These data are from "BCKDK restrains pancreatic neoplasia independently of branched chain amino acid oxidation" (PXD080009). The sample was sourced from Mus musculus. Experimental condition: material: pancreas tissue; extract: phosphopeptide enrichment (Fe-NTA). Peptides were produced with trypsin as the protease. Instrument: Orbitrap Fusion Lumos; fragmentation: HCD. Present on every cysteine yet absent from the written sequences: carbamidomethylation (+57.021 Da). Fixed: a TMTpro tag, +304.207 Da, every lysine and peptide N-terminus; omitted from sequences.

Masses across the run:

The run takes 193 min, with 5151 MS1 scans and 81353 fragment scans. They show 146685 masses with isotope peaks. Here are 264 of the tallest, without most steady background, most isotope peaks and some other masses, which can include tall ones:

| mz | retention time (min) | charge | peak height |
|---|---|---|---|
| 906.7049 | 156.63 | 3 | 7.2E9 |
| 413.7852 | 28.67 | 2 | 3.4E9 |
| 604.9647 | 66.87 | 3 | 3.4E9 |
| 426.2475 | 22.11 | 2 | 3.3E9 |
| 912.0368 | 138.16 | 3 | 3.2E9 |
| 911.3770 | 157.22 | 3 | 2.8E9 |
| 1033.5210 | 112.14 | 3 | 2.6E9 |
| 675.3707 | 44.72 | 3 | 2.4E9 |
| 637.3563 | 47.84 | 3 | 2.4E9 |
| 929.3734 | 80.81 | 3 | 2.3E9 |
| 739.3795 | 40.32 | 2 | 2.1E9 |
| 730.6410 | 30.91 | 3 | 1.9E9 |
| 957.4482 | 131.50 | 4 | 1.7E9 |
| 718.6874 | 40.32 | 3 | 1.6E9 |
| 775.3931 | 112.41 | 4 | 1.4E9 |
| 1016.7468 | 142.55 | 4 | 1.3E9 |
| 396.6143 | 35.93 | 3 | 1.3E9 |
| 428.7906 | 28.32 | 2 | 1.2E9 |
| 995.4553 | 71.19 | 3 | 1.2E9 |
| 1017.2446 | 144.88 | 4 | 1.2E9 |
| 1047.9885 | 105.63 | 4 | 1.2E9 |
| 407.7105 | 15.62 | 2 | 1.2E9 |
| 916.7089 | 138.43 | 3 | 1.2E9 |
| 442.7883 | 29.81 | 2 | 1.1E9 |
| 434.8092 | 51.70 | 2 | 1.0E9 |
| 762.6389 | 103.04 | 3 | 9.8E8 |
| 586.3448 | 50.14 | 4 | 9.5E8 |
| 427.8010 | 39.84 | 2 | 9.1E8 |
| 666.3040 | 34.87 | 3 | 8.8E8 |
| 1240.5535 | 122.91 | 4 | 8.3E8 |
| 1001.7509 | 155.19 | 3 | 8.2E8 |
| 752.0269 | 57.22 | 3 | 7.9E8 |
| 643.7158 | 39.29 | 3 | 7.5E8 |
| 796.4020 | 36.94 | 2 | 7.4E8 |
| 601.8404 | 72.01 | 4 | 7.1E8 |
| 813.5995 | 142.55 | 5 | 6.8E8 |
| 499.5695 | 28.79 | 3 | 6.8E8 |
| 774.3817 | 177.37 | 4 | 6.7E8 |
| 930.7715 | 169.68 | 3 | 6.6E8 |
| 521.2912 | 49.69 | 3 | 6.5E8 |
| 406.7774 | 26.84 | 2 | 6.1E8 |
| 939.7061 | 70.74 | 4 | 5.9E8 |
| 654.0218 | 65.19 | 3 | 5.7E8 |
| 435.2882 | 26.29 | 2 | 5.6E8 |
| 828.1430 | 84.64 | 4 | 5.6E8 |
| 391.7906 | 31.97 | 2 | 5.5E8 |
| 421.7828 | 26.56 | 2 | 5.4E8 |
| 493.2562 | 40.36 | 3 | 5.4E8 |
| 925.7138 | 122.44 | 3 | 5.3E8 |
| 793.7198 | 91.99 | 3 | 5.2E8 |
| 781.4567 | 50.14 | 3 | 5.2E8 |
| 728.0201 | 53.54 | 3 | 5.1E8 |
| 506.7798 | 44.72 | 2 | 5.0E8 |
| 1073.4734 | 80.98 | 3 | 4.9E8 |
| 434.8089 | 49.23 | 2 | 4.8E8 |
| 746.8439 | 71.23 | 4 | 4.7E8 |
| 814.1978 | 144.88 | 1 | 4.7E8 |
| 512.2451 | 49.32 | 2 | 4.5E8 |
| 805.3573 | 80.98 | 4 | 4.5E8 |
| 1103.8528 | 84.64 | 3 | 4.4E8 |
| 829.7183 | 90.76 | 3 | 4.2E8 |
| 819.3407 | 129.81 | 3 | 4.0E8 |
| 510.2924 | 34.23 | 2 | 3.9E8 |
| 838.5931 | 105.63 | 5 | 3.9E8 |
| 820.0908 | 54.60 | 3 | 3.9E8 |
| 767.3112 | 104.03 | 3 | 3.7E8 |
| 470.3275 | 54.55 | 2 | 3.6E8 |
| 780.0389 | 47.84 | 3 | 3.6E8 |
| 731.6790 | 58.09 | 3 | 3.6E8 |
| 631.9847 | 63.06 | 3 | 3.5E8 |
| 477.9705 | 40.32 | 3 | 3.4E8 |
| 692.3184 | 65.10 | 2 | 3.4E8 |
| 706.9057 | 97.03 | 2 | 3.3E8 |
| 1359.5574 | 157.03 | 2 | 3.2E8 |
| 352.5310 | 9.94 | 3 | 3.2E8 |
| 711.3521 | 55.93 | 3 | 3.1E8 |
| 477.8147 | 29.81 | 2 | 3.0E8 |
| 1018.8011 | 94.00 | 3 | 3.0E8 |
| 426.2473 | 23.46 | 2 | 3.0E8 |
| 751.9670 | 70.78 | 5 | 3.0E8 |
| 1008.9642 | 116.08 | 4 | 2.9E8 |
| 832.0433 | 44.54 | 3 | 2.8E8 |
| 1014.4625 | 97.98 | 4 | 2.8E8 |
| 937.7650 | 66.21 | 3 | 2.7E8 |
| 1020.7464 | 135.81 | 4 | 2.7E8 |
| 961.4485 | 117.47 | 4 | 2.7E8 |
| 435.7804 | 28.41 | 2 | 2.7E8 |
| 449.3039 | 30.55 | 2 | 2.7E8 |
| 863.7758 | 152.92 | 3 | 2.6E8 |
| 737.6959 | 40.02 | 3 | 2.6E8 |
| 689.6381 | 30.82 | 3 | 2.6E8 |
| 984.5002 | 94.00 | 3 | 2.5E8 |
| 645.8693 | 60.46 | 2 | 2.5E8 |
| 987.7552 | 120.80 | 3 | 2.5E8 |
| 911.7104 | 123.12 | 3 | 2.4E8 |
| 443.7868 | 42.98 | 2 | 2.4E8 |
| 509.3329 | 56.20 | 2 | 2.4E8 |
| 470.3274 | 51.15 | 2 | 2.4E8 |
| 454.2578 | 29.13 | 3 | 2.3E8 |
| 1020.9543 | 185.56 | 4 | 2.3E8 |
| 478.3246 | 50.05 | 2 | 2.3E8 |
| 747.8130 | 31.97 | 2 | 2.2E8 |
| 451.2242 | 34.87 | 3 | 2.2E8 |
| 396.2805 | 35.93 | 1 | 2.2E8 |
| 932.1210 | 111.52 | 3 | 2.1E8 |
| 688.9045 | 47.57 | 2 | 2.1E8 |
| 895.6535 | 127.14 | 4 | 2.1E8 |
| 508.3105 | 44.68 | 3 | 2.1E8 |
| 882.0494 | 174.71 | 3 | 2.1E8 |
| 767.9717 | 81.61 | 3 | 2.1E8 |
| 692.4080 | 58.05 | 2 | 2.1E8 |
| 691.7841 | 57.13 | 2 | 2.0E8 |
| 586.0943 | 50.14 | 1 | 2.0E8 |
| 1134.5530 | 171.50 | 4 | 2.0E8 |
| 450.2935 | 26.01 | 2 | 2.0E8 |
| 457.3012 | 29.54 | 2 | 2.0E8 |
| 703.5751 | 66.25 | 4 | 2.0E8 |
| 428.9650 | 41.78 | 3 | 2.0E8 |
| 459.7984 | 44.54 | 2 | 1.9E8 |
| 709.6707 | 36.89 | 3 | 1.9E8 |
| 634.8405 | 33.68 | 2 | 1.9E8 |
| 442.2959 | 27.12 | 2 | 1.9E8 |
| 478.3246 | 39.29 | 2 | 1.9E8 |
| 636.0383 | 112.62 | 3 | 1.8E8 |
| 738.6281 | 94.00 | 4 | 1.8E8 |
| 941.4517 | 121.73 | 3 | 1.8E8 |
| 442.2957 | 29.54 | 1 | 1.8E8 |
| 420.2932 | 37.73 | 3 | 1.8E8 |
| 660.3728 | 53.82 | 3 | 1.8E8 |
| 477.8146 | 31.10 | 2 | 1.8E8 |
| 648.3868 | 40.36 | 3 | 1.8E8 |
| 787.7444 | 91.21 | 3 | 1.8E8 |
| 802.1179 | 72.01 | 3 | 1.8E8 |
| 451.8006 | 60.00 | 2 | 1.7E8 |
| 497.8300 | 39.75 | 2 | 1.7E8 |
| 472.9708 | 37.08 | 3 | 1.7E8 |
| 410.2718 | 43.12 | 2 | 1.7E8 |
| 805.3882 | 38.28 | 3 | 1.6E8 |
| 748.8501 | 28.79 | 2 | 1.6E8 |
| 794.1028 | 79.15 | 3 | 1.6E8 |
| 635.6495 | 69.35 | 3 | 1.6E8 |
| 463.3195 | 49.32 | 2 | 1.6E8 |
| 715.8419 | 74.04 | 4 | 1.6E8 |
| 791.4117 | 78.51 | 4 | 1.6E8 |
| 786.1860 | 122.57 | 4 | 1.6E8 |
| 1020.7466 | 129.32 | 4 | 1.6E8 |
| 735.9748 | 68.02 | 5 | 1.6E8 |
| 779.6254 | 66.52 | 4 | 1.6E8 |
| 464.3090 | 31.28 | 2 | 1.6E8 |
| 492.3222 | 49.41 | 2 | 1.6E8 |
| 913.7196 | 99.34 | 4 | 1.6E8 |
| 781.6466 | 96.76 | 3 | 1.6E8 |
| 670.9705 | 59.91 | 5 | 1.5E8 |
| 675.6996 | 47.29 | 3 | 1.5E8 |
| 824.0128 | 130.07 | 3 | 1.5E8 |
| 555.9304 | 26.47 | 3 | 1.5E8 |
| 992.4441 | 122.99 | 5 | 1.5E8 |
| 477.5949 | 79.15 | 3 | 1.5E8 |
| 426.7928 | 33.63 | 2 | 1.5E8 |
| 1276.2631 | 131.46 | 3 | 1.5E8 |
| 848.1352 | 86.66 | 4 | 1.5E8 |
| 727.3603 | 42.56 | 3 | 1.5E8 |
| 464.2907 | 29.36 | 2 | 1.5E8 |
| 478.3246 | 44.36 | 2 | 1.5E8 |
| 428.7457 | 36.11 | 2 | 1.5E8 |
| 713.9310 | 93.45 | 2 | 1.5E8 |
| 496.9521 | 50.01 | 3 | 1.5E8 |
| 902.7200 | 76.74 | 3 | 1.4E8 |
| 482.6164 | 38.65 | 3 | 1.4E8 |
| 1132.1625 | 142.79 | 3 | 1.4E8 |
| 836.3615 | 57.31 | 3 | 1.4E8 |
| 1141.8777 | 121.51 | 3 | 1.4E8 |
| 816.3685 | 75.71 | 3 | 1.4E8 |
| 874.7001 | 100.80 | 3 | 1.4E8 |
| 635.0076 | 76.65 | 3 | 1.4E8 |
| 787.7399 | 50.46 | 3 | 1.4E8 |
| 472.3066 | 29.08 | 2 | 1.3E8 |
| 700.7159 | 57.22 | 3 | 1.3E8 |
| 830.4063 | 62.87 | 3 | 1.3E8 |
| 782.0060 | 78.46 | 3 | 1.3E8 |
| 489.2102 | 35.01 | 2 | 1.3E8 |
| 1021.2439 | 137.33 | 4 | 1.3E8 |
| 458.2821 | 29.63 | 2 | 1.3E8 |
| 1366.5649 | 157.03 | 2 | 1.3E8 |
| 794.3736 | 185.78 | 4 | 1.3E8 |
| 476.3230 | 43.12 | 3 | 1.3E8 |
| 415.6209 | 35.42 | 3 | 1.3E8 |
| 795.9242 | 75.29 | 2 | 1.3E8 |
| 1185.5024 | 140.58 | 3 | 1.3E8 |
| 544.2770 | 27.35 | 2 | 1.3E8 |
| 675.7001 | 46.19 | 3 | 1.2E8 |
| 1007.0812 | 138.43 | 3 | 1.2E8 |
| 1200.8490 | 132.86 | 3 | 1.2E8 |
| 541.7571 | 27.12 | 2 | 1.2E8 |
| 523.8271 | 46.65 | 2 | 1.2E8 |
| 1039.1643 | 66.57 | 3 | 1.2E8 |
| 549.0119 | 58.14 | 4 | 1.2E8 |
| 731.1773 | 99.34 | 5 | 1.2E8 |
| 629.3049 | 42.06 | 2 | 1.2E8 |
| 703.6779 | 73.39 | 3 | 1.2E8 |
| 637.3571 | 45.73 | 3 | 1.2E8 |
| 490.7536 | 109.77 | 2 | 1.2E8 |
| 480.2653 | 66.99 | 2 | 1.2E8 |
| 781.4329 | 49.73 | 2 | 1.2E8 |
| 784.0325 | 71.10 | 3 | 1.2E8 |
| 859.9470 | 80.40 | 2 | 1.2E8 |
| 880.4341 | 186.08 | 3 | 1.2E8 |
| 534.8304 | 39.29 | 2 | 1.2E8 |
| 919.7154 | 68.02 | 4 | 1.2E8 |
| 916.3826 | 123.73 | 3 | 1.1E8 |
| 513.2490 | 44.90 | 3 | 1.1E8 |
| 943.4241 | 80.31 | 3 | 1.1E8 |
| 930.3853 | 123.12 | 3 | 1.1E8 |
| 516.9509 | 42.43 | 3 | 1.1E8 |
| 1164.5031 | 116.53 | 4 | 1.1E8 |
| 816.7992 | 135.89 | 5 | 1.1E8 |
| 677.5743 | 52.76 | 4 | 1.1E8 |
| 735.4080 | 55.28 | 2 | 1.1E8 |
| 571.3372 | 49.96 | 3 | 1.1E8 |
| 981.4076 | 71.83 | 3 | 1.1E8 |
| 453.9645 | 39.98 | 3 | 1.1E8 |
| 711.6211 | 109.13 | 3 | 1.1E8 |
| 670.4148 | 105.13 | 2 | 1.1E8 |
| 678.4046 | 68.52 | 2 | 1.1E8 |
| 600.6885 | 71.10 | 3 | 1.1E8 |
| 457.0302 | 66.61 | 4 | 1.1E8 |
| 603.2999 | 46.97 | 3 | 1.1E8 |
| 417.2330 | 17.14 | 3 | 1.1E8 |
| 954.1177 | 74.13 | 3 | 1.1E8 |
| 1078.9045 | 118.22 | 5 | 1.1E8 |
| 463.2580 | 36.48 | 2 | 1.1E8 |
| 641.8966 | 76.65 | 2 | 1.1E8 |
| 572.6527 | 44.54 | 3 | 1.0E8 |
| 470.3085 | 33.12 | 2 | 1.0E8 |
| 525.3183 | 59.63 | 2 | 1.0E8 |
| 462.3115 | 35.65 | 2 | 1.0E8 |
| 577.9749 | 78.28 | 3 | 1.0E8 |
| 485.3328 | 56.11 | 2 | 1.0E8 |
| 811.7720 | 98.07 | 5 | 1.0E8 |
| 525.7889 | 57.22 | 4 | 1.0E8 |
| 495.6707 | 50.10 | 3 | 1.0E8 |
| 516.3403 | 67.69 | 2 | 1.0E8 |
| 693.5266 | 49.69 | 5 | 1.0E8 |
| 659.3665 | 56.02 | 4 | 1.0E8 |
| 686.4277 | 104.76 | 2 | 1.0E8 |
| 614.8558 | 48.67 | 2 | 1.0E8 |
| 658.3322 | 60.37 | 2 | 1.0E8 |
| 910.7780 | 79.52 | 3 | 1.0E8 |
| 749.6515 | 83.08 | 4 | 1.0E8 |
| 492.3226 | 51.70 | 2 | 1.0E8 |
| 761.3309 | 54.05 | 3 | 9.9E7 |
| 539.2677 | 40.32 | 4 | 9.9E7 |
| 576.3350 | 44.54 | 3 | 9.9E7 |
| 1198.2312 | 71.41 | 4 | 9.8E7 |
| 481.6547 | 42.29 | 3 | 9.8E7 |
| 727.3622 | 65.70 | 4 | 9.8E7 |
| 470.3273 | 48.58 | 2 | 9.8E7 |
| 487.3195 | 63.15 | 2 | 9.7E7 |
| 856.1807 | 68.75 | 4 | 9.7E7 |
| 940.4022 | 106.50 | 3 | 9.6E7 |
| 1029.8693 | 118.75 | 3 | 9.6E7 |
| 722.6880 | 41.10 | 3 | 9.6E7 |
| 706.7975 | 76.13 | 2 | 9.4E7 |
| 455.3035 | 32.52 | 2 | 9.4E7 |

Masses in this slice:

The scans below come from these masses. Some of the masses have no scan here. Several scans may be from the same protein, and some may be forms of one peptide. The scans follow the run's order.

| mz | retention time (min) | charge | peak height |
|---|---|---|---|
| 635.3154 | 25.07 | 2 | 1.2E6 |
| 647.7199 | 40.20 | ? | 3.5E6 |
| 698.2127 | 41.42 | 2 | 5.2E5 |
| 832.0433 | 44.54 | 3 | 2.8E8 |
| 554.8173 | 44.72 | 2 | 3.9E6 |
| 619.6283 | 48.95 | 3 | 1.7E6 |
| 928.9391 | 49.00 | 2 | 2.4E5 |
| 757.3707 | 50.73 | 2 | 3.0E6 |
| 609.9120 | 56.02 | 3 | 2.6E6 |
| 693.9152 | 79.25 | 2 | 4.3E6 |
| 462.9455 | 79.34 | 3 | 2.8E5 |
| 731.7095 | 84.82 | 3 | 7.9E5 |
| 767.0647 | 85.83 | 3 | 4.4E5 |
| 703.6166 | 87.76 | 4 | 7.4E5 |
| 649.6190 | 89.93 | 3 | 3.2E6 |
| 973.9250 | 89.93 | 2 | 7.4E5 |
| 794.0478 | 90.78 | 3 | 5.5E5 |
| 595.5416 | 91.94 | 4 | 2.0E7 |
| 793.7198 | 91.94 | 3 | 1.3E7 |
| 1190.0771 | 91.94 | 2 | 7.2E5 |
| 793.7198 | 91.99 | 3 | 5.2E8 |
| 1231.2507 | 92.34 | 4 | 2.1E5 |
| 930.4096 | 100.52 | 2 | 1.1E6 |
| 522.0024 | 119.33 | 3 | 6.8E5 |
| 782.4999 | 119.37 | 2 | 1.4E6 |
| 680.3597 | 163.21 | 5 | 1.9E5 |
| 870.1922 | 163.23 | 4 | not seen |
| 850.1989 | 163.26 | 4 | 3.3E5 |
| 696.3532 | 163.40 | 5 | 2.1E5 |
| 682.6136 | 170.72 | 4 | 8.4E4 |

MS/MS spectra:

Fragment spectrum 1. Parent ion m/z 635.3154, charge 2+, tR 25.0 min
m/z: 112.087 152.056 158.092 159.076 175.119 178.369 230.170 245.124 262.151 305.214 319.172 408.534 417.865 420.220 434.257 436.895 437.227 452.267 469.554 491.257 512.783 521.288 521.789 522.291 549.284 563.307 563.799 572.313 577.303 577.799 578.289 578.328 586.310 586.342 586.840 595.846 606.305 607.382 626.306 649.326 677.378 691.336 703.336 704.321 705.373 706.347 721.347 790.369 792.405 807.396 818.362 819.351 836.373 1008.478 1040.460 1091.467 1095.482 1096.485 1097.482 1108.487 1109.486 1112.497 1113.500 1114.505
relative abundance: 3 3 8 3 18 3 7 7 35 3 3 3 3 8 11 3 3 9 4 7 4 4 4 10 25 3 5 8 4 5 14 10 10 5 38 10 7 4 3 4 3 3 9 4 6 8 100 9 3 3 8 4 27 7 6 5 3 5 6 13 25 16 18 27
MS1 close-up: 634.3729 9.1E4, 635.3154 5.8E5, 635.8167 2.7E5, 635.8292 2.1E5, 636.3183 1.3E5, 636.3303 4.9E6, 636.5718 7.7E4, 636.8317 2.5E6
Explained peaks: y1 +R = 175.119, y2 +S = 262.151, y7 = 721.347, y8 +N[+0.9840] = 836.373, b1 +E = 434.257, b2 +N[+0.9840] = 549.284, b3 +G = 606.305, b4 +V = 705.373, b5 +S = 792.405, b7 +SE = 1008.478, y1-17 = 158.092, y2-17 = 245.124, y7-18 = 703.336, y7-17 = 704.321, y8-18 = 818.362, y8-17 = 819.351, a2 = 521.288, a4 = 677.378, precursor-18^2+ = 626.306, R-17 immonium = 112.087, cleaved tag = 305.214
Proposed peptide: EN[+0.9840]GVSSESR
Est. probability: 99%
Source protein: Pancreatic secretory granule membrane major glycoprotein GP2 (Gp2, Q9D733)

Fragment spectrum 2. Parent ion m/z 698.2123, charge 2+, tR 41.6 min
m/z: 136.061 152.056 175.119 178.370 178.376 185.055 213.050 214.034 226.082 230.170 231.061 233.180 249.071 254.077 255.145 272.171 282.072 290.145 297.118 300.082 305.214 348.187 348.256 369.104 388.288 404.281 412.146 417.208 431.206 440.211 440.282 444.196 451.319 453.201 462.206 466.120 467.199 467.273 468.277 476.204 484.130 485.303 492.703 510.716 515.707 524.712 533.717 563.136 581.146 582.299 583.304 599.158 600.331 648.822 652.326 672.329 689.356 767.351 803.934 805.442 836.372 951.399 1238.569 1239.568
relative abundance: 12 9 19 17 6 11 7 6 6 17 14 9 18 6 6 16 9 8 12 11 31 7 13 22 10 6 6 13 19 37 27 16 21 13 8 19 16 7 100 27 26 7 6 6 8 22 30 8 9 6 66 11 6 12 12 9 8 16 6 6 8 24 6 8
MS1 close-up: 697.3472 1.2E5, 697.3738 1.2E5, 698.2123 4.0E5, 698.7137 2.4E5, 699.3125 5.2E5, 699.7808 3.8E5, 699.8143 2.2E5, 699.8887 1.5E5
Explained peaks: y2 +DD = 249.071, b1 +Y = 468.277, b2 +D = 583.304, y2-18 = 231.061, b3-98 = 652.326, b4-98 = 767.351, a1 = 440.282, cleaved tag = 305.214
Proposed peptide: YDS[+79.9663]DS[+79.9663]DDD
Est. probability: 99%
Source protein: Thioredoxin domain-containing protein 9 (Txndc9, Q9CQ79)

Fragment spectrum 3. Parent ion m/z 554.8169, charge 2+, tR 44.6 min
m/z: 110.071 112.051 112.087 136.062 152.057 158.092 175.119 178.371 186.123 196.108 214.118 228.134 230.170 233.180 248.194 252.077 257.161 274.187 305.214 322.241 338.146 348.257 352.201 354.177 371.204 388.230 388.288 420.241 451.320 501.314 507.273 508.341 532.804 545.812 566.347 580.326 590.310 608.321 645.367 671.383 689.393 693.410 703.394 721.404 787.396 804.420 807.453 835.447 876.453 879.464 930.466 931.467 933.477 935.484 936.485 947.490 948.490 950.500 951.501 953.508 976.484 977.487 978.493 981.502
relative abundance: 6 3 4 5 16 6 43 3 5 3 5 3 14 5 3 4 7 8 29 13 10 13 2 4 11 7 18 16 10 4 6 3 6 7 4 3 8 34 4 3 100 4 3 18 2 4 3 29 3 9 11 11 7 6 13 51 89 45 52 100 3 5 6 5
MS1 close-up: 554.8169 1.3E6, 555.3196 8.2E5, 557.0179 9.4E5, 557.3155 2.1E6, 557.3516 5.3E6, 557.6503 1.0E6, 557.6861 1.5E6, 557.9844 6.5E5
Explained peaks: y1 +R = 175.119, y2 +V = 274.187, y3 +N = 388.230, y4 +I = 501.314, y6 +ST = 689.393, b1 +D = 420.241, b2 +S = 507.273, b3 +T = 608.321, b4 +I = 721.404, b5 +N = 835.447, y1-17 = 158.092, y2-17 = 257.161, y3-17 = 371.204, y6-18 = 671.383, b3-18 = 590.310, b4-18 = 703.394, a3 = 580.326, a4 = 693.410, a5 = 807.453, precursor-18^2+ = 545.812, R-17 immonium = 112.087, cleaved tag = 305.214
Proposed peptide: DSTINVR
Est. probability: 99%
Source protein: Pancreatic secretory granule membrane major glycoprotein GP2 (Gp2, Q9D733)

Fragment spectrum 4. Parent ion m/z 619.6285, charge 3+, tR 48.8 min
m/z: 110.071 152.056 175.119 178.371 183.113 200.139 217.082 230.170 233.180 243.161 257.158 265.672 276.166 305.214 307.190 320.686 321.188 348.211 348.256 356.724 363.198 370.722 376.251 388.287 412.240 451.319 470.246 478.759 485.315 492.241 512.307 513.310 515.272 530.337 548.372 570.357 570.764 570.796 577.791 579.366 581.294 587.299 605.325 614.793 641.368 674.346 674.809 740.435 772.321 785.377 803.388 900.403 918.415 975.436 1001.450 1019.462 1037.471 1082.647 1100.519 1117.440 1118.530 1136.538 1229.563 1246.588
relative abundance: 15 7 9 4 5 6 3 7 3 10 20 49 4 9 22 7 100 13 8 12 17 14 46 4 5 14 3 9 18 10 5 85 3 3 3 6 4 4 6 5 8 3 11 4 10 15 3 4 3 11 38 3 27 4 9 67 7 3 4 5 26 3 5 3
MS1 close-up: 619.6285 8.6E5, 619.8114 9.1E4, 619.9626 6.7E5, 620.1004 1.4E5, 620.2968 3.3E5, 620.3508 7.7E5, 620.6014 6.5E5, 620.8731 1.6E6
Explained peaks: y1 +R = 175.119, y2 +T = 276.166, y3 +S = 363.198, y4 +E = 492.241, y5 +L = 605.325, y6 +S[+79.9663] = 772.321, y9 +TDE = 1117.440, b1 +A = 376.251, b2 +H = 513.310, b2^2+ = 257.158, b3 +Q = 641.368, b3^2+ = 321.188, b4 +V = 740.435, b4^2+ = 370.722, b6^2+ +TD = 478.759, y6-98 = 674.346, y7-98 = 803.388, y8-98 = 918.415, y9-98 = 1019.462, y10-98 = 1118.530, y11-98 = 1246.588, b5-18^2+ = 412.240, b6-17^2+ = 470.246, b8-98^2+ = 577.791, b9-17^2+ = 674.809, a1 = 348.256, a2 = 485.315, internal-TD = 217.082, H immonium = 110.071, cleaved tag = 305.214
Proposed peptide: AHQVTDES[+79.9663]LESTR
Est. probability: 99%
Source protein: Synaptosomal-associated protein 23 (Snap23, O09044)

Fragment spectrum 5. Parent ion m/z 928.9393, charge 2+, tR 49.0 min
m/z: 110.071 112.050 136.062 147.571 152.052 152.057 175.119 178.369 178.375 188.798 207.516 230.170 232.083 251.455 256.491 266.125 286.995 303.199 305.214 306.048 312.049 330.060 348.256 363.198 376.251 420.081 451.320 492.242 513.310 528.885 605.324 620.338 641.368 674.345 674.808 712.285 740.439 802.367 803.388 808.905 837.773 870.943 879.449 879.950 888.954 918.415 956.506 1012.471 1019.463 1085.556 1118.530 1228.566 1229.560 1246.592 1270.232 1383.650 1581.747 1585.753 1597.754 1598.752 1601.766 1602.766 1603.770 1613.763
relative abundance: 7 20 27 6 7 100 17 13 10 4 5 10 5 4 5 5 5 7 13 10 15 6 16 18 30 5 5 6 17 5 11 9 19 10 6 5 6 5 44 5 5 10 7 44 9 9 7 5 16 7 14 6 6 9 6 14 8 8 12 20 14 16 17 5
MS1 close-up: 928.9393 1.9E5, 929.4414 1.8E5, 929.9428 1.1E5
Same neutral mass as scan 4, in a different charge state and at about the same time. Recurring here: that scan's b1, b2, b3, b4, y1, y3, y4 and y5.
Explained peaks: y1 +R = 175.119, y3 +ST = 363.198, y4 +E = 492.242, y5 +L = 605.324, b1 +A = 376.251, b2 +H = 513.310, b3 +Q = 641.368, b4 +V = 740.439, b6 +TD = 956.506, b7 +E = 1085.556, y6-98 = 674.345, y7-98 = 803.388, y8-98 = 918.415, y9-98 = 1019.463, y10-98 = 1118.530, y11-98 = 1246.592, y12-98 = 1383.650, b9-17^2+ = 674.808, a1 = 348.256, precursor-98^2+ = 879.950, internal-HQ = 266.125, H immonium = 110.071, cleaved tag = 305.214
Proposed peptide: AHQVTDES[+79.9663]LESTR
Est. probability: 99%
Source protein: Synaptosomal-associated protein 23 (Snap23, O09044)

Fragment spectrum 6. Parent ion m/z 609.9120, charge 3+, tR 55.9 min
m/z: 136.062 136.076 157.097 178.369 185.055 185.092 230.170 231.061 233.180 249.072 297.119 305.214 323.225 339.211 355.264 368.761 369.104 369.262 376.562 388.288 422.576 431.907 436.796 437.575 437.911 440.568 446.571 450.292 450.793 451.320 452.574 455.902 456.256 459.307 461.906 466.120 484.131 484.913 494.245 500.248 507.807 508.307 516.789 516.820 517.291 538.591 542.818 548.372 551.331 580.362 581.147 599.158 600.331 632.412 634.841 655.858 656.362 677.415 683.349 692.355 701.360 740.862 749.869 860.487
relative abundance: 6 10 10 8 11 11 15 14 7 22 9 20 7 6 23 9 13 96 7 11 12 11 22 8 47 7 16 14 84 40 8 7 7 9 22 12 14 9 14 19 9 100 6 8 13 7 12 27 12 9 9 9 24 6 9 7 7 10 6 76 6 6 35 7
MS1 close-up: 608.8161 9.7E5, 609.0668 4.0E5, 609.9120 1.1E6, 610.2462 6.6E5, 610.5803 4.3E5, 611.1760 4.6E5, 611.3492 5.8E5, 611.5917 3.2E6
Explained peaks: y2 +DD = 249.072, b1^2+ +K = 369.262, b2^2+ +Y = 450.793, b3^2+ +D = 508.307, y2-18 = 231.061, b4-98^2+ = 542.818, b5-98^2+ = 600.331, Y immonium = 136.076, cleaved tag = 305.214
Proposed peptide: KYDS[+79.9663]DS[+79.9663]DDD
Est. probability: 99%
Source protein: Thioredoxin domain-containing protein 9 (Txndc9, Q9CQ79)

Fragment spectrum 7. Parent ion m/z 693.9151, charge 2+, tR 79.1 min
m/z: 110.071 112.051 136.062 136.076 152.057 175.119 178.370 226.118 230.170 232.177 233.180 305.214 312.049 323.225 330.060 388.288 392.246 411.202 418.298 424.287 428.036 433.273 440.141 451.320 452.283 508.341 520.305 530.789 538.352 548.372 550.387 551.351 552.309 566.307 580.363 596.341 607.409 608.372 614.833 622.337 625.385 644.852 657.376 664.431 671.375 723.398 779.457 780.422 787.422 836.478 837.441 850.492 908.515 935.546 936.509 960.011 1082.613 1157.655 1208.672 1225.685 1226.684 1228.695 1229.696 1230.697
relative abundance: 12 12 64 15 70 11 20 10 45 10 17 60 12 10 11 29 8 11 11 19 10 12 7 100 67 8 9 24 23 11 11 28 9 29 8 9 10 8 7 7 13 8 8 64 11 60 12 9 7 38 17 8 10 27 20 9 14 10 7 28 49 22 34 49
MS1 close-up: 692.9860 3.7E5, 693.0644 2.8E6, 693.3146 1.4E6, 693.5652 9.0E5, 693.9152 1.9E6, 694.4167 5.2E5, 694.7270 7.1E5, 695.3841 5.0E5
Explained peaks: y1 +K = 451.320, y2 +V = 550.387, y3 +G = 607.409, y4 +G = 664.431, y5 +D = 779.457, y6 +G = 836.478, y7 +V = 935.546, b1 +F = 452.283, b2 +V = 551.351, b3 +G = 608.372, b4 +D = 723.398, b5 +G = 780.422, b6 +G = 837.441, b7 +V = 936.509, a1 = 424.287, a7 = 908.515, cleaved tag = 305.214
Proposed peptide: FVGDGGVK
Est. probability: 99%
Source protein: Pancreatic secretory granule membrane major glycoprotein GP2 (Gp2, Q9D733)

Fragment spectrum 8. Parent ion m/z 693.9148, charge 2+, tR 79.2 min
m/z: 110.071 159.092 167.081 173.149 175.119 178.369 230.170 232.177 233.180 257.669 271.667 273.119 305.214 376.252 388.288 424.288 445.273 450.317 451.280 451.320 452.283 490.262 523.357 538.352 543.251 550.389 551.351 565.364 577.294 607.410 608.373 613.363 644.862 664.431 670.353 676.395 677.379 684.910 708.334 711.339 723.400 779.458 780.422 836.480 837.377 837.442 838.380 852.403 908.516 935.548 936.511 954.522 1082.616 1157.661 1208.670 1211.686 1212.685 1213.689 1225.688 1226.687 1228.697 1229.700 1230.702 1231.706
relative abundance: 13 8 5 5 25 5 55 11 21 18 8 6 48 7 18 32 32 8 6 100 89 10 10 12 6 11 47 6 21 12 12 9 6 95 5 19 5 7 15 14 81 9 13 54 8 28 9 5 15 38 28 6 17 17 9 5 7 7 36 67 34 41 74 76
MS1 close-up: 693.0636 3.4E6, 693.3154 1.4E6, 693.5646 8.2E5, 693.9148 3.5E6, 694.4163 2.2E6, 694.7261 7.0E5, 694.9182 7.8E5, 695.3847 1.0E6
Same precursor as scan 7 and at about the same time. The peaks in common include that scan's b7, y1, y2, y3, y4, y5, y6 and y7.
Explained peaks: y1 +K = 451.320, y2 +V = 550.389, y3 +G = 607.410, y4 +G = 664.431, y5 +D = 779.458, y6 +G = 836.480, y7 +V = 935.548, b1 +F = 452.283, b2 +V = 551.351, b3 +G = 608.373, b4 +D = 723.400, b5 +G = 780.422, b6 +G = 837.442, b7 +V = 936.511, a1 = 424.288, a2 = 523.357, a7 = 908.516, precursor-18^2+ = 684.910, cleaved tag = 305.214
Proposed peptide: FVGDGGVK
Est. probability: 99%
Source protein: Pancreatic secretory granule membrane major glycoprotein GP2 (Gp2, Q9D733)

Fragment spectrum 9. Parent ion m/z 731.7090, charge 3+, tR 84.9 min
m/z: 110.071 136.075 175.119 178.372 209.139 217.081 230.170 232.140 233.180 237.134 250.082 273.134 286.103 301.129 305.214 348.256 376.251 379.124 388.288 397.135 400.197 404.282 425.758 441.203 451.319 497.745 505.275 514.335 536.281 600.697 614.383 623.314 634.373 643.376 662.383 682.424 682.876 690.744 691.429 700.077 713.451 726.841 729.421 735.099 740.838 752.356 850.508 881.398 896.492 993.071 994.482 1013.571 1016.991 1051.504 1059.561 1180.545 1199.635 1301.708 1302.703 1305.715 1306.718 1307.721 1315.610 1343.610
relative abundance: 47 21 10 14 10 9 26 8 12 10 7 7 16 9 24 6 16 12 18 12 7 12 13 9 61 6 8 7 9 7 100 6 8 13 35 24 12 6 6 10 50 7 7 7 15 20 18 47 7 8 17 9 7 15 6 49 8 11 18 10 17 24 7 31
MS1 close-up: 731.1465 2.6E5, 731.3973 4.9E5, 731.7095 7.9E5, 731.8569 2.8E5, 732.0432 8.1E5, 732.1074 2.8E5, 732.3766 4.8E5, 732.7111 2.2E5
Explained peaks: y1 +K = 451.319, y2 +Y = 614.383, y3 +V = 713.451, y4 +H = 850.508, y4^2+ = 425.758, y5 +Y = 1013.571, y7 +GE = 1199.635, b1 +A = 376.251, b2 +C = 536.281, b3 +S = 623.314, b4 +E = 752.356, b5 +E = 881.398, b6 +L = 994.482, b7 +G = 1051.504, b8 +E = 1180.545, b9 +Y = 1343.610, b10^2+ +H = 740.838, a1 = 348.256, a9 = 1315.610, internal-HV-28 = 209.139, internal-SE = 217.081, internal-HV = 237.134, internal-YH-28 = 273.134, internal-YH = 301.129, internal-YHV = 400.197, H immonium = 110.071, Y immonium = 136.075, cleaved tag = 305.214
Proposed peptide: ACSEELGEYHVYK
Est. probability: 99%
Source protein: Pancreatic secretory granule membrane major glycoprotein GP2 (Gp2, Q9D733)

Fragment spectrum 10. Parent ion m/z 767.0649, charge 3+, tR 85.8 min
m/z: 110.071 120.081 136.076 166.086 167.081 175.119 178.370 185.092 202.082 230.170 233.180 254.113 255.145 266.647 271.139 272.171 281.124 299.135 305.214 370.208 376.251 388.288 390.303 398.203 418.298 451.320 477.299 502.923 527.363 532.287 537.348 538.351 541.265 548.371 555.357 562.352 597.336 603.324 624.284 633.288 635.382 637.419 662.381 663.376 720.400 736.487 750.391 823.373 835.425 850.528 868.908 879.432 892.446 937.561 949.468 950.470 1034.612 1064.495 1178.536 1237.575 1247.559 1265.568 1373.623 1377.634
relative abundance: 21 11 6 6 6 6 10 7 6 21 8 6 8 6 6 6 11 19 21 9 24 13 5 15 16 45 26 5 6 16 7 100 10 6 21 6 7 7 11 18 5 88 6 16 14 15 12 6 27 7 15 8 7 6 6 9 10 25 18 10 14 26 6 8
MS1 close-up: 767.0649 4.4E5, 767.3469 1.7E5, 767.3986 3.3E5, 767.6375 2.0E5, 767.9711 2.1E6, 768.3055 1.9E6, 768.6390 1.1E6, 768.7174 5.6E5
Explained peaks: y1 +K = 451.320, y2 +S = 538.351, y3 +V = 637.419, y4 +V = 736.487, y5 +N = 850.528, y6 +S = 937.561, y7 +P = 1034.612, b1 +A = 376.251, b2 +T = 477.299, b3 +W = 663.376, b4 +G = 720.400, b5 +D = 835.425, b6 +G = 892.446, b7 +G = 949.468, b8 +D = 1064.495, b9 +N = 1178.536, b10 +S = 1265.568, b10-18 = 1247.559, a3 = 635.382, a10 = 1237.575, internal-SP-18 = 167.081, internal-SP = 185.092, internal-NS = 202.082, internal-NSP-18 = 281.124, internal-NSP = 299.135, internal-PSNV = 398.203, cleaved tag = 305.214
Proposed peptide: ATWGDGGDNSPSNVVSK
Est. probability: 99%
Source protein: Synaptosomal-associated protein 23 (Snap23, O09044)

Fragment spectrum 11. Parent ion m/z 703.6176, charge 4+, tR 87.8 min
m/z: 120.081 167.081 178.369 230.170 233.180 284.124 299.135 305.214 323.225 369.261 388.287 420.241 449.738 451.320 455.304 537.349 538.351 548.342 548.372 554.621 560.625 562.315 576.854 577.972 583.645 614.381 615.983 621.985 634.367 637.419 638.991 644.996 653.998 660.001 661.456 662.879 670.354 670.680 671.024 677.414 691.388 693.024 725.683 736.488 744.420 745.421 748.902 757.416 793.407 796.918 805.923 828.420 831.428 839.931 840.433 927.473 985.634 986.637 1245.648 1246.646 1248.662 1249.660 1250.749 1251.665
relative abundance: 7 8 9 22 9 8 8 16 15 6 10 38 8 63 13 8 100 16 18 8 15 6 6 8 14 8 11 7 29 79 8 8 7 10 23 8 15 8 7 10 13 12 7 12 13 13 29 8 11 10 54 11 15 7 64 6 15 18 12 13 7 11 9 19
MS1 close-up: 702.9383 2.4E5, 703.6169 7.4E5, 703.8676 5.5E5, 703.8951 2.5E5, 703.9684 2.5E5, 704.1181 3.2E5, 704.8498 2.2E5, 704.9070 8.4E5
Relative to scan 10, the neutral mass is about 512.27 Da heavier. Recurring here: scan 10's y1, y2, y3 and y4.
Explained peaks: y1 +K = 451.320, y2 +S = 538.351, y3 +V = 637.419, y4 +V = 736.488, b1^2+ +K = 369.261, b3^2+ +AT = 455.304, b4^2+ +W = 548.342, b5^2+ +G = 576.854, b6^2+ +D = 634.367, b7^2+ +G = 662.879, b8^2+ +G = 691.388, b9^2+ +D = 748.902, b10^2+ +N = 805.923, b10-18^2+ = 796.918, b11-98^2+ = 840.433, internal-PSN = 299.135, cleaved tag = 305.214
Proposed peptide: KATWGDGGDNS[+79.9663]PSNVVSK
Est. probability: 95%
Source protein: Synaptosomal-associated protein 23 (Snap23, O09044)

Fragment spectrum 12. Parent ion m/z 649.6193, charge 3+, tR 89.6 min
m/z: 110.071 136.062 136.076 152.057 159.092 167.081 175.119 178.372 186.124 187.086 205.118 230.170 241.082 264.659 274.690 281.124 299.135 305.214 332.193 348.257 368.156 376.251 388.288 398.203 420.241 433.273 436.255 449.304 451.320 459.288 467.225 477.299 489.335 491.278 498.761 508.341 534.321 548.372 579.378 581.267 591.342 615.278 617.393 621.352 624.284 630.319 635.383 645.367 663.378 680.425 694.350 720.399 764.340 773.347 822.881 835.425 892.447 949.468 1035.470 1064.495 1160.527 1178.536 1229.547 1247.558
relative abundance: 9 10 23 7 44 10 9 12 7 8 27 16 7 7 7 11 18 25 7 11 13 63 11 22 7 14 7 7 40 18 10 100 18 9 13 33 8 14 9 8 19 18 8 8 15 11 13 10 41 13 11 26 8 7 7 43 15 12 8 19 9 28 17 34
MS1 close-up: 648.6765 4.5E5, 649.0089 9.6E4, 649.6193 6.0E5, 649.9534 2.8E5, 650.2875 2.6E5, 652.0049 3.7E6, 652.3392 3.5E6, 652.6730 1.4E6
Against scan 10, the neutral mass is about 352.34 Da lighter. Recurring here: that scan's b2, b3, b4, b5, b6, b7, b8 and b9.
Explained peaks: y2 +VS = 205.118, b1 +A = 376.251, b2 +T = 477.299, b3 +W = 663.378, b4 +G = 720.399, b5 +D = 835.425, b6 +G = 892.447, b7 +G = 949.468, b8 +D = 1064.495, b9 +N = 1178.536, b2-18 = 459.288, b3-18 = 645.367, b9-18 = 1160.527, b10-98 = 1247.558, a1 = 348.257, a2 = 449.304, a3 = 635.383, internal-PSN-18 = 281.124, internal-PSN = 299.135, internal-PSNV = 398.203, W immonium = 159.092, cleaved tag = 305.214
Proposed peptide: ATWGDGGDNS[+79.9663]PSNVVS
Est. probability: 95%
Source protein: Synaptosomal-associated protein 23 (Snap23, O09044)

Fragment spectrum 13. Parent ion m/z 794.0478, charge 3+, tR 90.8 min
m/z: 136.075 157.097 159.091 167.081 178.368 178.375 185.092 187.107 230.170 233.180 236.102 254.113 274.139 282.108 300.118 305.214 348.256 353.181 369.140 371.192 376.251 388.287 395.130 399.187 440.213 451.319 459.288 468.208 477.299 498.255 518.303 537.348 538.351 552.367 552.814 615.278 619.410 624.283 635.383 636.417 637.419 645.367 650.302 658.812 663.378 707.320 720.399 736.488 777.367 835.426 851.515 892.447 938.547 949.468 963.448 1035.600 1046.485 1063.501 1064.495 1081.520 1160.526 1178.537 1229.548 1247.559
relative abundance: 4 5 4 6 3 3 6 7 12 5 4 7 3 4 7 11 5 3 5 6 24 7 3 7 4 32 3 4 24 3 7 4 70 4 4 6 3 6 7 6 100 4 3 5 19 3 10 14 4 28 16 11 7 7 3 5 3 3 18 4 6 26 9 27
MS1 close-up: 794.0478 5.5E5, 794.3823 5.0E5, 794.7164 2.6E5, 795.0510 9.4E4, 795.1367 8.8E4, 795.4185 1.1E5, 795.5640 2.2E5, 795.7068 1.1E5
Against scan 10, the neutral mass is about 80.95 Da heavier. Recurring here: that scan's b6, b7, b8, b9, y1, y2, y3 and y4.
Explained peaks: y1 +K = 451.319, y2 +S = 538.351, y3 +V = 637.419, y4 +V = 736.488, y5 +N[+0.9840] = 851.515, b1 +A = 376.251, b2 +T = 477.299, b3 +W = 663.378, b4 +G = 720.399, b5 +D = 835.426, b6 +G = 892.447, b7 +G = 949.468, b8 +D = 1064.495, b9 +N = 1178.537, y3-18 = 619.410, y8-98^2+ = 552.814, b2-18 = 459.288, b3-18 = 645.367, b8-18 = 1046.485, b9-18 = 1160.526, b10-18 = 1247.559, a1 = 348.256, a3 = 635.383, internal-SP-28 = 157.097, internal-SP-18 = 167.081, internal-SP = 185.092, internal-VS = 187.107, W immonium = 159.091, cleaved tag = 305.214
Proposed peptide: ATWGDGGDNSPS[+79.9663]N[+0.9840]VVSK
Est. probability: 90%
Source protein: Synaptosomal-associated protein 23 (Snap23, O09044)

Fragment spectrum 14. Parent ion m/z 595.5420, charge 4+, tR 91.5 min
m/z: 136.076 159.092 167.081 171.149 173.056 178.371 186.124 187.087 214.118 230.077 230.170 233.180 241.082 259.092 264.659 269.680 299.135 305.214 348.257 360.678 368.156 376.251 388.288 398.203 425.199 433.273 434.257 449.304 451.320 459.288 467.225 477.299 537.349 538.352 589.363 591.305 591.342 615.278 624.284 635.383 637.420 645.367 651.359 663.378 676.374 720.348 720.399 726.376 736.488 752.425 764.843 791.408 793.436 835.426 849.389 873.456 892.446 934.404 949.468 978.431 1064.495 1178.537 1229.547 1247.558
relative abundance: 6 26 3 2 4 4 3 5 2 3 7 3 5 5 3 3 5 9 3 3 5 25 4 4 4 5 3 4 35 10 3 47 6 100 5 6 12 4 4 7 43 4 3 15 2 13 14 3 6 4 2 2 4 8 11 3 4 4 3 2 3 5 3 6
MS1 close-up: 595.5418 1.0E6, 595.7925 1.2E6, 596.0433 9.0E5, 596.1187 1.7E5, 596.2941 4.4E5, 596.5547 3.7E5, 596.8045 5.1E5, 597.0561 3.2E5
Relative to scan 13, the neutral mass is about 0.98 Da lighter. The peaks in common include scan 13's b6, b7, b8, b9, y1, y2, y3 and y4.
Explained peaks: y1 +K = 451.320, y2 +S = 538.352, y2^2+ = 269.680, y3 +V = 637.420, y4 +V = 736.488, b1 +A = 376.251, b2 +T = 477.299, b3 +W = 663.378, b4 +G = 720.399, b5 +D = 835.426, b6 +G = 892.446, b7 +G = 949.468, b8 +D = 1064.495, b9 +N = 1178.537, b2-18 = 459.288, b3-18 = 645.367, b10-98 = 1247.558, a1 = 348.257, a2 = 449.304, a3 = 635.383, internal-GD = 173.056, internal-NV-28 = 186.124, internal-NV = 214.118, internal-DN = 230.077, internal-PSN = 299.135, internal-PSNV = 398.203, W immonium = 159.092, cleaved tag = 305.214
Proposed peptide: ATWGDGGDNS[+79.9663]PSNVVSK
Est. probability: 95%
Source protein: Synaptosomal-associated protein 23 (Snap23, O09044)

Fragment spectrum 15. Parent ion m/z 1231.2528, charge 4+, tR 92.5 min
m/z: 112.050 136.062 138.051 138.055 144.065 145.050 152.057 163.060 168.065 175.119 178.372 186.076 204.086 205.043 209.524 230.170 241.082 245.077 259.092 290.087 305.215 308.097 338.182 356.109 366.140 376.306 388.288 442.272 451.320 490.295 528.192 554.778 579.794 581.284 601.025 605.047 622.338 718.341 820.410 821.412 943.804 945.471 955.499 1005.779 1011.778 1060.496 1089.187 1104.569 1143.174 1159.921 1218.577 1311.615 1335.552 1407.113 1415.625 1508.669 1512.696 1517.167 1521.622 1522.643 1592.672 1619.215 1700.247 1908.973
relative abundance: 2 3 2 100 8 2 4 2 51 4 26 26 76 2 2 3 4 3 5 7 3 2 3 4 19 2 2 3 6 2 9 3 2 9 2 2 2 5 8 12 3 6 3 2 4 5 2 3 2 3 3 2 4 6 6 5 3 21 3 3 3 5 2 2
Explained peaks: y1 +R = 175.119, y2 +Y = 338.182, y4 +GW = 581.284, y5 +H = 718.341, y7 +NL = 945.471, y8 +D = 1060.496, y10 +CD = 1335.552, y11 +W = 1521.622, y12 +A = 1592.672, b3 +STE = 622.338, HexNAc fragment oxonium = 138.055, HexNAc fragment oxonium = 144.065, HexNAc-2H2O oxonium = 168.065, HexNAc-H2O oxonium = 186.076, HexNAc oxonium = 204.086, NeuGc-H2O oxonium = 290.087, NeuGc oxonium = 308.097, HexHexNAc oxonium = 366.140, Hex2HexNAc oxonium = 528.192, Y1^3+ = 1011.778, Y0^2+ = 1415.625, Y1^2+ = 1517.167, cleaved tag = 305.215
Proposed peptide: STENN[+2091.7248]DSSVAWCDDNLHGWYR
Est. probability: 90%
Source protein: Pancreatic secretory granule membrane major glycoprotein GP2 (Gp2, Q9D733)

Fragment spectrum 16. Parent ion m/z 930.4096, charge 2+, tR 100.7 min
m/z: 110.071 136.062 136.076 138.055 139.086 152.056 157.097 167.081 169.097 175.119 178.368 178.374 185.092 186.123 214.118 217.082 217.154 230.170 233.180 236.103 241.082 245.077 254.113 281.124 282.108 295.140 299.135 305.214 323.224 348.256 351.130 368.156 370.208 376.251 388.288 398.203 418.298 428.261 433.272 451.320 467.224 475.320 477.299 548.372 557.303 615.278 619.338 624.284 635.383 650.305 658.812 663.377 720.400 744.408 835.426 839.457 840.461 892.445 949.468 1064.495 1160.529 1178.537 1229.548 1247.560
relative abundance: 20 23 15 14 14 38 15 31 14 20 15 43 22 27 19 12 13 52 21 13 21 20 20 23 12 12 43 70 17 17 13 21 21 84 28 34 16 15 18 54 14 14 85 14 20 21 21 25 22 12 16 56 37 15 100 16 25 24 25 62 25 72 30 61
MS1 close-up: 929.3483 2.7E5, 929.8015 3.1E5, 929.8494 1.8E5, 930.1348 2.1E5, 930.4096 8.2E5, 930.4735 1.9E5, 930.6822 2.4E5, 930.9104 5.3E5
Against scan 12, this peptide measures about 87.03 Da lighter. The peaks in common include scan 12's b2, b3, b4, b5, b6, b7, b8 and b9.
Explained peaks: y2 +VV = 217.154, b1 +A = 376.251, b2 +T = 477.299, b3 +W = 663.377, b4 +G = 720.400, b5 +D = 835.426, b6 +G = 892.445, b7 +G = 949.468, b8 +D = 1064.495, b9 +N = 1178.537, b9-18 = 1160.529, b10-98 = 1247.560, a1 = 348.256, a3 = 635.383, internal-PSN-18 = 281.124, internal-PSN = 299.135, internal-PSNV = 398.203, cleaved tag = 305.214
Proposed peptide: ATWGDGGDNS[+79.9663]PSNVV
Est. probability: 98%
Source protein: Synaptosomal-associated protein 23 (Snap23, O09044)

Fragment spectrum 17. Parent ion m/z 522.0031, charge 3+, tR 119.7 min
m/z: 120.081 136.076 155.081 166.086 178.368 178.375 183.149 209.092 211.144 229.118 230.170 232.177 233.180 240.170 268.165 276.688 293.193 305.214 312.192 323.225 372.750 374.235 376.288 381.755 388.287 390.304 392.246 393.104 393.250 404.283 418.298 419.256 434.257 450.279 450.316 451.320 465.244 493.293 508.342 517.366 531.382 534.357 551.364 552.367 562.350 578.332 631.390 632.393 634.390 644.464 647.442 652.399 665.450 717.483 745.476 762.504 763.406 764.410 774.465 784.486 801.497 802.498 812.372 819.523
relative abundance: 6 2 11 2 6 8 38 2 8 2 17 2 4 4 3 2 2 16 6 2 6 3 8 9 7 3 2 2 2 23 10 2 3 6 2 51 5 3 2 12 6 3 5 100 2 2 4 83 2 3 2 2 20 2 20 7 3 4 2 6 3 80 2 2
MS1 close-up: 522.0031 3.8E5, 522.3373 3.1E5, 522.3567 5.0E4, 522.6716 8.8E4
Explained peaks: y1 +K = 451.320, y2 +T = 552.367, y2^2+ = 276.688, y3 +I = 665.450, y4 +P = 762.504, y4^2+ = 381.755, y5 +G = 819.523, b1 +V = 404.283, b2 +L = 517.366, b3 +D = 632.393, b4 +L = 745.476, b5 +G = 802.498, y2-18 = 534.357, y3-18 = 647.442, y4-18^2+ = 372.750, b5-18 = 784.486, a1 = 376.288, a4 = 717.483, internal-GP = 155.081, internal-PI-28 = 183.149, internal-PI = 211.144, internal-LD = 229.118, internal-LGP = 268.165, internal-PIT = 312.192, cleaved tag = 305.214
Proposed peptide: VLDLGPITK
Est. probability: 99%
Source protein: Pancreatic secretory granule membrane major glycoprotein GP2 (Gp2, Q9D733)

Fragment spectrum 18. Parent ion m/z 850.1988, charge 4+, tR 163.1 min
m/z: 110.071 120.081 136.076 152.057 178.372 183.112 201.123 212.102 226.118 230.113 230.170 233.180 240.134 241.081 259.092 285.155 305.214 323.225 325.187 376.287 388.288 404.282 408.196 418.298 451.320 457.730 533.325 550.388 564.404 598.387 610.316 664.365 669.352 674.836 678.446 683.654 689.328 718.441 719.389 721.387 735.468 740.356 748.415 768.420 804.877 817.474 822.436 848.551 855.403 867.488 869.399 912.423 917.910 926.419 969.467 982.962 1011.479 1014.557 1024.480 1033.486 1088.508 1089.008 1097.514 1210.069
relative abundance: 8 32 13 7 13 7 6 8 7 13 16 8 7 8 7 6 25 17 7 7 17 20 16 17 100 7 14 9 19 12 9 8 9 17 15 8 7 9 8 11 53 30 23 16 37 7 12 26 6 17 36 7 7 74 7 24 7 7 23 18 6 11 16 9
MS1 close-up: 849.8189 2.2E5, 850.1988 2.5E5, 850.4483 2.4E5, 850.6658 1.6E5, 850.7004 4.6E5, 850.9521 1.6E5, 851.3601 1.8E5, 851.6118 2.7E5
Explained peaks: y1 +K = 451.320, y2 +L = 564.404, y3 +N = 678.446, y4 +G = 735.468, y5 +L = 848.551, b1 +I = 418.298, b4 +TND = 748.415, b8^2+ = 610.316, b9^2+ +E = 674.836, b10^2+ +M = 740.356, b11^2+ +E = 804.877, b12^2+ +E = 869.399, b13^2+ +N = 926.419, b14^2+ +L = 982.962, b15^2+ +T = 1033.486, b16^2+ +Q = 1097.514, y4-17 = 718.441, b13-17^2+ = 917.910, b15-18^2+ = 1024.480, b16-18^2+ = 1088.508, b16-17^2+ = 1089.008, b19-18^2+ = 1210.069, internal-SI-18 = 183.112, internal-SI = 201.123, internal-TQ-18 = 212.102, internal-TQ = 230.113, internal-EE-18 = 241.081, internal-EE = 259.092, internal-QVG = 285.155, cleaved tag = 305.214
Proposed peptide: ITNDAREDEMEENLTQVGSILGNLK
Est. probability: 99%
Source protein: Synaptosomal-associated protein 23 (Snap23, O09044)

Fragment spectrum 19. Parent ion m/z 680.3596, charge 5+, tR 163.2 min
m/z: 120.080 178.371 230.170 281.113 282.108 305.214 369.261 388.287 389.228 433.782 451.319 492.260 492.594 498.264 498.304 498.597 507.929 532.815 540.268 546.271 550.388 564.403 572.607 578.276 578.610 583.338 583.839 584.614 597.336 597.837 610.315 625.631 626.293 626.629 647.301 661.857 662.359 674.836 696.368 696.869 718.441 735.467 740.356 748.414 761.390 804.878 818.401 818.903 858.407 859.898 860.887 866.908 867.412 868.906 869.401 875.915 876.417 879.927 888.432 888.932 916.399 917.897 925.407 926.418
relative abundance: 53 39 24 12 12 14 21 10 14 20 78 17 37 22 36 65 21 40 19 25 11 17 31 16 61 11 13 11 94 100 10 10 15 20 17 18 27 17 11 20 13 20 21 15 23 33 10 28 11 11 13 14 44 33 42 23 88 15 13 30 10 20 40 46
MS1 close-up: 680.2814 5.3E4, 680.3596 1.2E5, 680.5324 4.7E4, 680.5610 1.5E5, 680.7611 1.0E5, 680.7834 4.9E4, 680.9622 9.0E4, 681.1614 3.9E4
The same neutral mass as scan 18, at another charge and at about the same time. Shared peaks include that scan's b9^2+, b10^2+, b11^2+, b12^2+, b13^2+, y1, y2 and y4.
Explained peaks: y1 +K = 451.319, y2 +L = 564.403, y4 +GN = 735.467, b4 = 748.414, b8^2+ = 610.315, b9^2+ +E = 674.836, b10^2+ +M = 740.356, b11^2+ +E = 804.878, b12^2+ +E = 869.401, b13^2+ +N = 926.418, y4-17 = 718.441, b12-17^2+ = 860.887, cleaved tag = 305.214
Proposed peptide: ITNDAREDEMEENLTQVGSILGNLK
Est. probability: 90%
Source protein: Synaptosomal-associated protein 23 (Snap23, O09044)

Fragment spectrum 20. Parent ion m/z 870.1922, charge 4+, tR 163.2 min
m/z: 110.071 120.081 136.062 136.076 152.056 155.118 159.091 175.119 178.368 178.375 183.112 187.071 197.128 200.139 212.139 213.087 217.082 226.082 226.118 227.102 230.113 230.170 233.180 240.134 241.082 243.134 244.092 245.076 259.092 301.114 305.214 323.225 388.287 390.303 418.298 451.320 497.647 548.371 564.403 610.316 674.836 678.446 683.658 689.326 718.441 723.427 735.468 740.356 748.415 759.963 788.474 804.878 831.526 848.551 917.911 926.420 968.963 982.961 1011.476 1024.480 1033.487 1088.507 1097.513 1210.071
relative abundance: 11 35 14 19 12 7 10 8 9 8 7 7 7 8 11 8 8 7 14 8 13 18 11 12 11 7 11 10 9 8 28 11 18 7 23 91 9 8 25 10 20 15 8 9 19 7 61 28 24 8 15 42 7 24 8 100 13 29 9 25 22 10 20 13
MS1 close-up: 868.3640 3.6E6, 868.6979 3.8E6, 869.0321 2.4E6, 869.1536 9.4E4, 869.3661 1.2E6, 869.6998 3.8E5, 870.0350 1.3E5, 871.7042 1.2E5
Compared with scan 18, this peptide measures about 79.97 Da heavier. Recurring here: scan 18's b14^2+, b15^2+, b16^2+, y1, y2, y3, y4 and y5.
Explained peaks: y1 +K = 451.320, y2 +L = 564.403, y3 +N = 678.446, y4 +G = 735.468, y5 +L = 848.551, b1 +I = 418.298, b4 +TND = 748.415, b8^2+ = 610.316, b9^2+ +E = 674.836, b10^2+ +M = 740.356, b11^2+ +E = 804.878, b13^2+ +EN = 926.420, b14^2+ +L = 982.961, b15^2+ +T = 1033.487, b16^2+ +Q = 1097.513, y4-17 = 718.441, y5-17 = 831.526, b13-17^2+ = 917.911, b15-18^2+ = 1024.480, b16-18^2+ = 1088.507, b19-98^2+ = 1210.071, a1 = 390.303, internal-DA = 187.071, internal-ED-28 = 217.082, internal-EN-18 = 226.082, internal-TQ = 230.113, internal-EE-18 = 241.082, internal-EN = 244.092, internal-ED = 245.076, internal-EE = 259.092, internal-NDA = 301.114, cleaved tag = 305.214
Proposed peptide: ITNDAREDEMEENLTQVGS[+79.9663]ILGNLK
Est. probability: 95%
Source protein: Synaptosomal-associated protein 23 (Snap23, O09044)

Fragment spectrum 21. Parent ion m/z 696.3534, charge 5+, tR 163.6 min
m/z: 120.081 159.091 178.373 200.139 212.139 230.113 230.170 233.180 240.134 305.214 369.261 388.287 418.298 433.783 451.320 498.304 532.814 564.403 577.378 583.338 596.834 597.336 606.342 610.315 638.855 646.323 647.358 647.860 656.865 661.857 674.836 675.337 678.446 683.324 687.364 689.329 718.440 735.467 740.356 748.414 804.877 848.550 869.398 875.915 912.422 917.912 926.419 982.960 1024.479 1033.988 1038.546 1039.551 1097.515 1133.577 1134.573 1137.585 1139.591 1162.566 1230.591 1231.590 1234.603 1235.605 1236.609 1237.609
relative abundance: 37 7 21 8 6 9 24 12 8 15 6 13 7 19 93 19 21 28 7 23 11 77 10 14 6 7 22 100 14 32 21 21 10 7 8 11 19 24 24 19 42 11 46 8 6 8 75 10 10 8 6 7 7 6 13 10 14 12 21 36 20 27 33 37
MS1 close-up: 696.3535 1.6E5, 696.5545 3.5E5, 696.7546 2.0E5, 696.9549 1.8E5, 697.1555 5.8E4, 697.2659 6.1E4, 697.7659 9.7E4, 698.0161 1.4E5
Same neutral mass as scan 20, in a different charge state and at about the same time. Shared peaks include that scan's b13^2+, b14^2+, b16^2+, y1, y2, y3, y4 and y5.
Explained peaks: y1 +K = 451.320, y2 +L = 564.403, y3 +N = 678.446, y4 +G = 735.467, y5 +L = 848.550, b1 +I = 418.298, b4 +TND = 748.414, b8^2+ = 610.315, b9^2+ +E = 674.836, b10^2+ +M = 740.356, b11^2+ +E = 804.877, b12^2+ +E = 869.398, b13^2+ +N = 926.419, b14^2+ +L = 982.960, b16^2+ +TQ = 1097.515, y4-17 = 718.440, b13-17^2+ = 917.912, b15-18^2+ = 1024.479, cleaved tag = 305.214, b9^2+ 13C = 675.337
Proposed peptide: ITNDAREDEMEENLTQVGS[+79.9663]ILGNLK
Est. probability: 80%
Alternatives: ITNDAREDEMEENLT[+79.9663]QVGSILGNLK [15%]
Source protein: Synaptosomal-associated protein 23 (Snap23, O09044)

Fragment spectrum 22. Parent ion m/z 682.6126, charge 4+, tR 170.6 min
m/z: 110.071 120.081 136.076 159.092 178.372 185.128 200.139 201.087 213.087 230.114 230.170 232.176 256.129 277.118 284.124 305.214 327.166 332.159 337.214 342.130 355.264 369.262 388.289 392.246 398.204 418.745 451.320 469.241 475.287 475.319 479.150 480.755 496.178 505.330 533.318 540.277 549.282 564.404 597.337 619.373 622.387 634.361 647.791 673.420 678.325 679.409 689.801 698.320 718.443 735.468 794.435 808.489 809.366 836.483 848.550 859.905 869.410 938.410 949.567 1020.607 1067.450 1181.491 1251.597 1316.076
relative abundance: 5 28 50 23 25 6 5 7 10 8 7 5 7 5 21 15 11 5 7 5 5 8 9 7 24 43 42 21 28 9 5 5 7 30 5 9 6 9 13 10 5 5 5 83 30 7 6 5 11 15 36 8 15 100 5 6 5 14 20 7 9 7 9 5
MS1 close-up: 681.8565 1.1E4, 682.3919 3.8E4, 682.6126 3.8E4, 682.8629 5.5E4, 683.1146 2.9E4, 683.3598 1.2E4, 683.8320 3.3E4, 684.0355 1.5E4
Against scan 19, this peptide measures about 670.34 Da lighter. Shared peaks include scan 19's y1, y2 and y4.
Explained peaks: y1 +K = 451.320, y2 +L = 564.404, y4 +GN = 735.468, y5 +L = 848.550, b2 +ED = 549.282, b3 +E = 678.325, b4 +M = 809.366, b5 +E = 938.410, b6 +E = 1067.450, b7 +N = 1181.491, y4-17 = 718.443, cleaved tag = 305.214
Proposed peptide: EDEMEENLTQVGSILGNLK
Est. probability: 99%
Source protein: Synaptosomal-associated protein 23 (Snap23, O09044)

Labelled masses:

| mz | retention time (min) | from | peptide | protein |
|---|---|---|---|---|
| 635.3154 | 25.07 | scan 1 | EN[+0.9840]GVSSESR | Gp2 |
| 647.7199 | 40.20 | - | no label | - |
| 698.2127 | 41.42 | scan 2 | YDS[+79.9663]DS[+79.9663]DDD | Txndc9 |
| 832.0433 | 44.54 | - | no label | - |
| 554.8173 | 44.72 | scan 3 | DSTINVR | Gp2 |
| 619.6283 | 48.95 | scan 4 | AHQVTDES[+79.9663]LESTR | Snap23 |
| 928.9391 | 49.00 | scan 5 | AHQVTDES[+79.9663]LESTR | Snap23 |
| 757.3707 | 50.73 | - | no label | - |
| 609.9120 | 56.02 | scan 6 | KYDS[+79.9663]DS[+79.9663]DDD | Txndc9 |
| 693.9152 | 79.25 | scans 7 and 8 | FVGDGGVK | Gp2 |
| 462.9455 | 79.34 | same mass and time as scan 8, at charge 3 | FVGDGGVK | Gp2 |
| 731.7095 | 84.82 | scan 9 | ACSEELGEYHVYK | Gp2 |
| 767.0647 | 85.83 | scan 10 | ATWGDGGDNSPSNVVSK | Snap23 |
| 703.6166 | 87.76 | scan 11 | KATWGDGGDNS[+79.9663]PSNVVSK | Snap23 |
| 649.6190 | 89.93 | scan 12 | ATWGDGGDNS[+79.9663]PSNVVS | Snap23 |
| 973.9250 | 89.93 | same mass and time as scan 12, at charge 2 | ATWGDGGDNS[+79.9663]PSNVVS | Snap23 |
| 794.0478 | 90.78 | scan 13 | ATWGDGGDNSPS[+79.9663]N[+0.9840]VVSK | Snap23 |
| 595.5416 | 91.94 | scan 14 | ATWGDGGDNS[+79.9663]PSNVVSK | Snap23 |
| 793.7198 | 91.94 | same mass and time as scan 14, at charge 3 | ATWGDGGDNS[+79.9663]PSNVVSK | Snap23 |
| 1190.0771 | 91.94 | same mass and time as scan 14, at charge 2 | ATWGDGGDNS[+79.9663]PSNVVSK | Snap23 |
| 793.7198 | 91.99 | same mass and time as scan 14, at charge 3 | ATWGDGGDNS[+79.9663]PSNVVSK | Snap23 |
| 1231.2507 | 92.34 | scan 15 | STENN[+2091.7248]DSSVAWCDDNLHGWYR | Gp2 |
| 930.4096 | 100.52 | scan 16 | ATWGDGGDNS[+79.9663]PSNVV | Snap23 |
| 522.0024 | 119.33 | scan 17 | VLDLGPITK | Gp2 |
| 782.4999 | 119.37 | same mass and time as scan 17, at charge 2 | VLDLGPITK | Gp2 |
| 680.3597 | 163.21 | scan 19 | ITNDAREDEMEENLTQVGSILGNLK | Snap23 |
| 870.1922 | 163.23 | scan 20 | ITNDAREDEMEENLTQVGS[+79.9663]ILGNLK | Snap23 |
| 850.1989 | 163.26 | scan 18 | ITNDAREDEMEENLTQVGSILGNLK | Snap23 |
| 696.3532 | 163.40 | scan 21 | ITNDAREDEMEENLTQVGS[+79.9663]ILGNLK (site uncertain) | Snap23 |
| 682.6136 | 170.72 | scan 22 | EDEMEENLTQVGSILGNLK | Snap23 |

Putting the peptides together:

- Scans 1, 3, 7, 8, 9, 15 and 17: 6 peptides of Pancreatic secretory granule membrane major glycoprotein GP2 (Gp2, Q9D733). These scans cover residues 68-96, 150-162, 421-436 and 488-496 of its 531 residues.
- Scans 2 and 6: 2 peptides of Thioredoxin domain-containing protein 9 (Txndc9, Q9CQ79). These scans cover residues 218-226 of its 226 residues.
- Scans 4, 5, 10, 11, 12, 13, 14, 16, 18, 19, 20, 21 and 22: 7 peptides of Synaptosomal-associated protein 23 (Snap23, O09044). These scans cover residues 13-25, 100-117 and 142-166 of its 210 residues.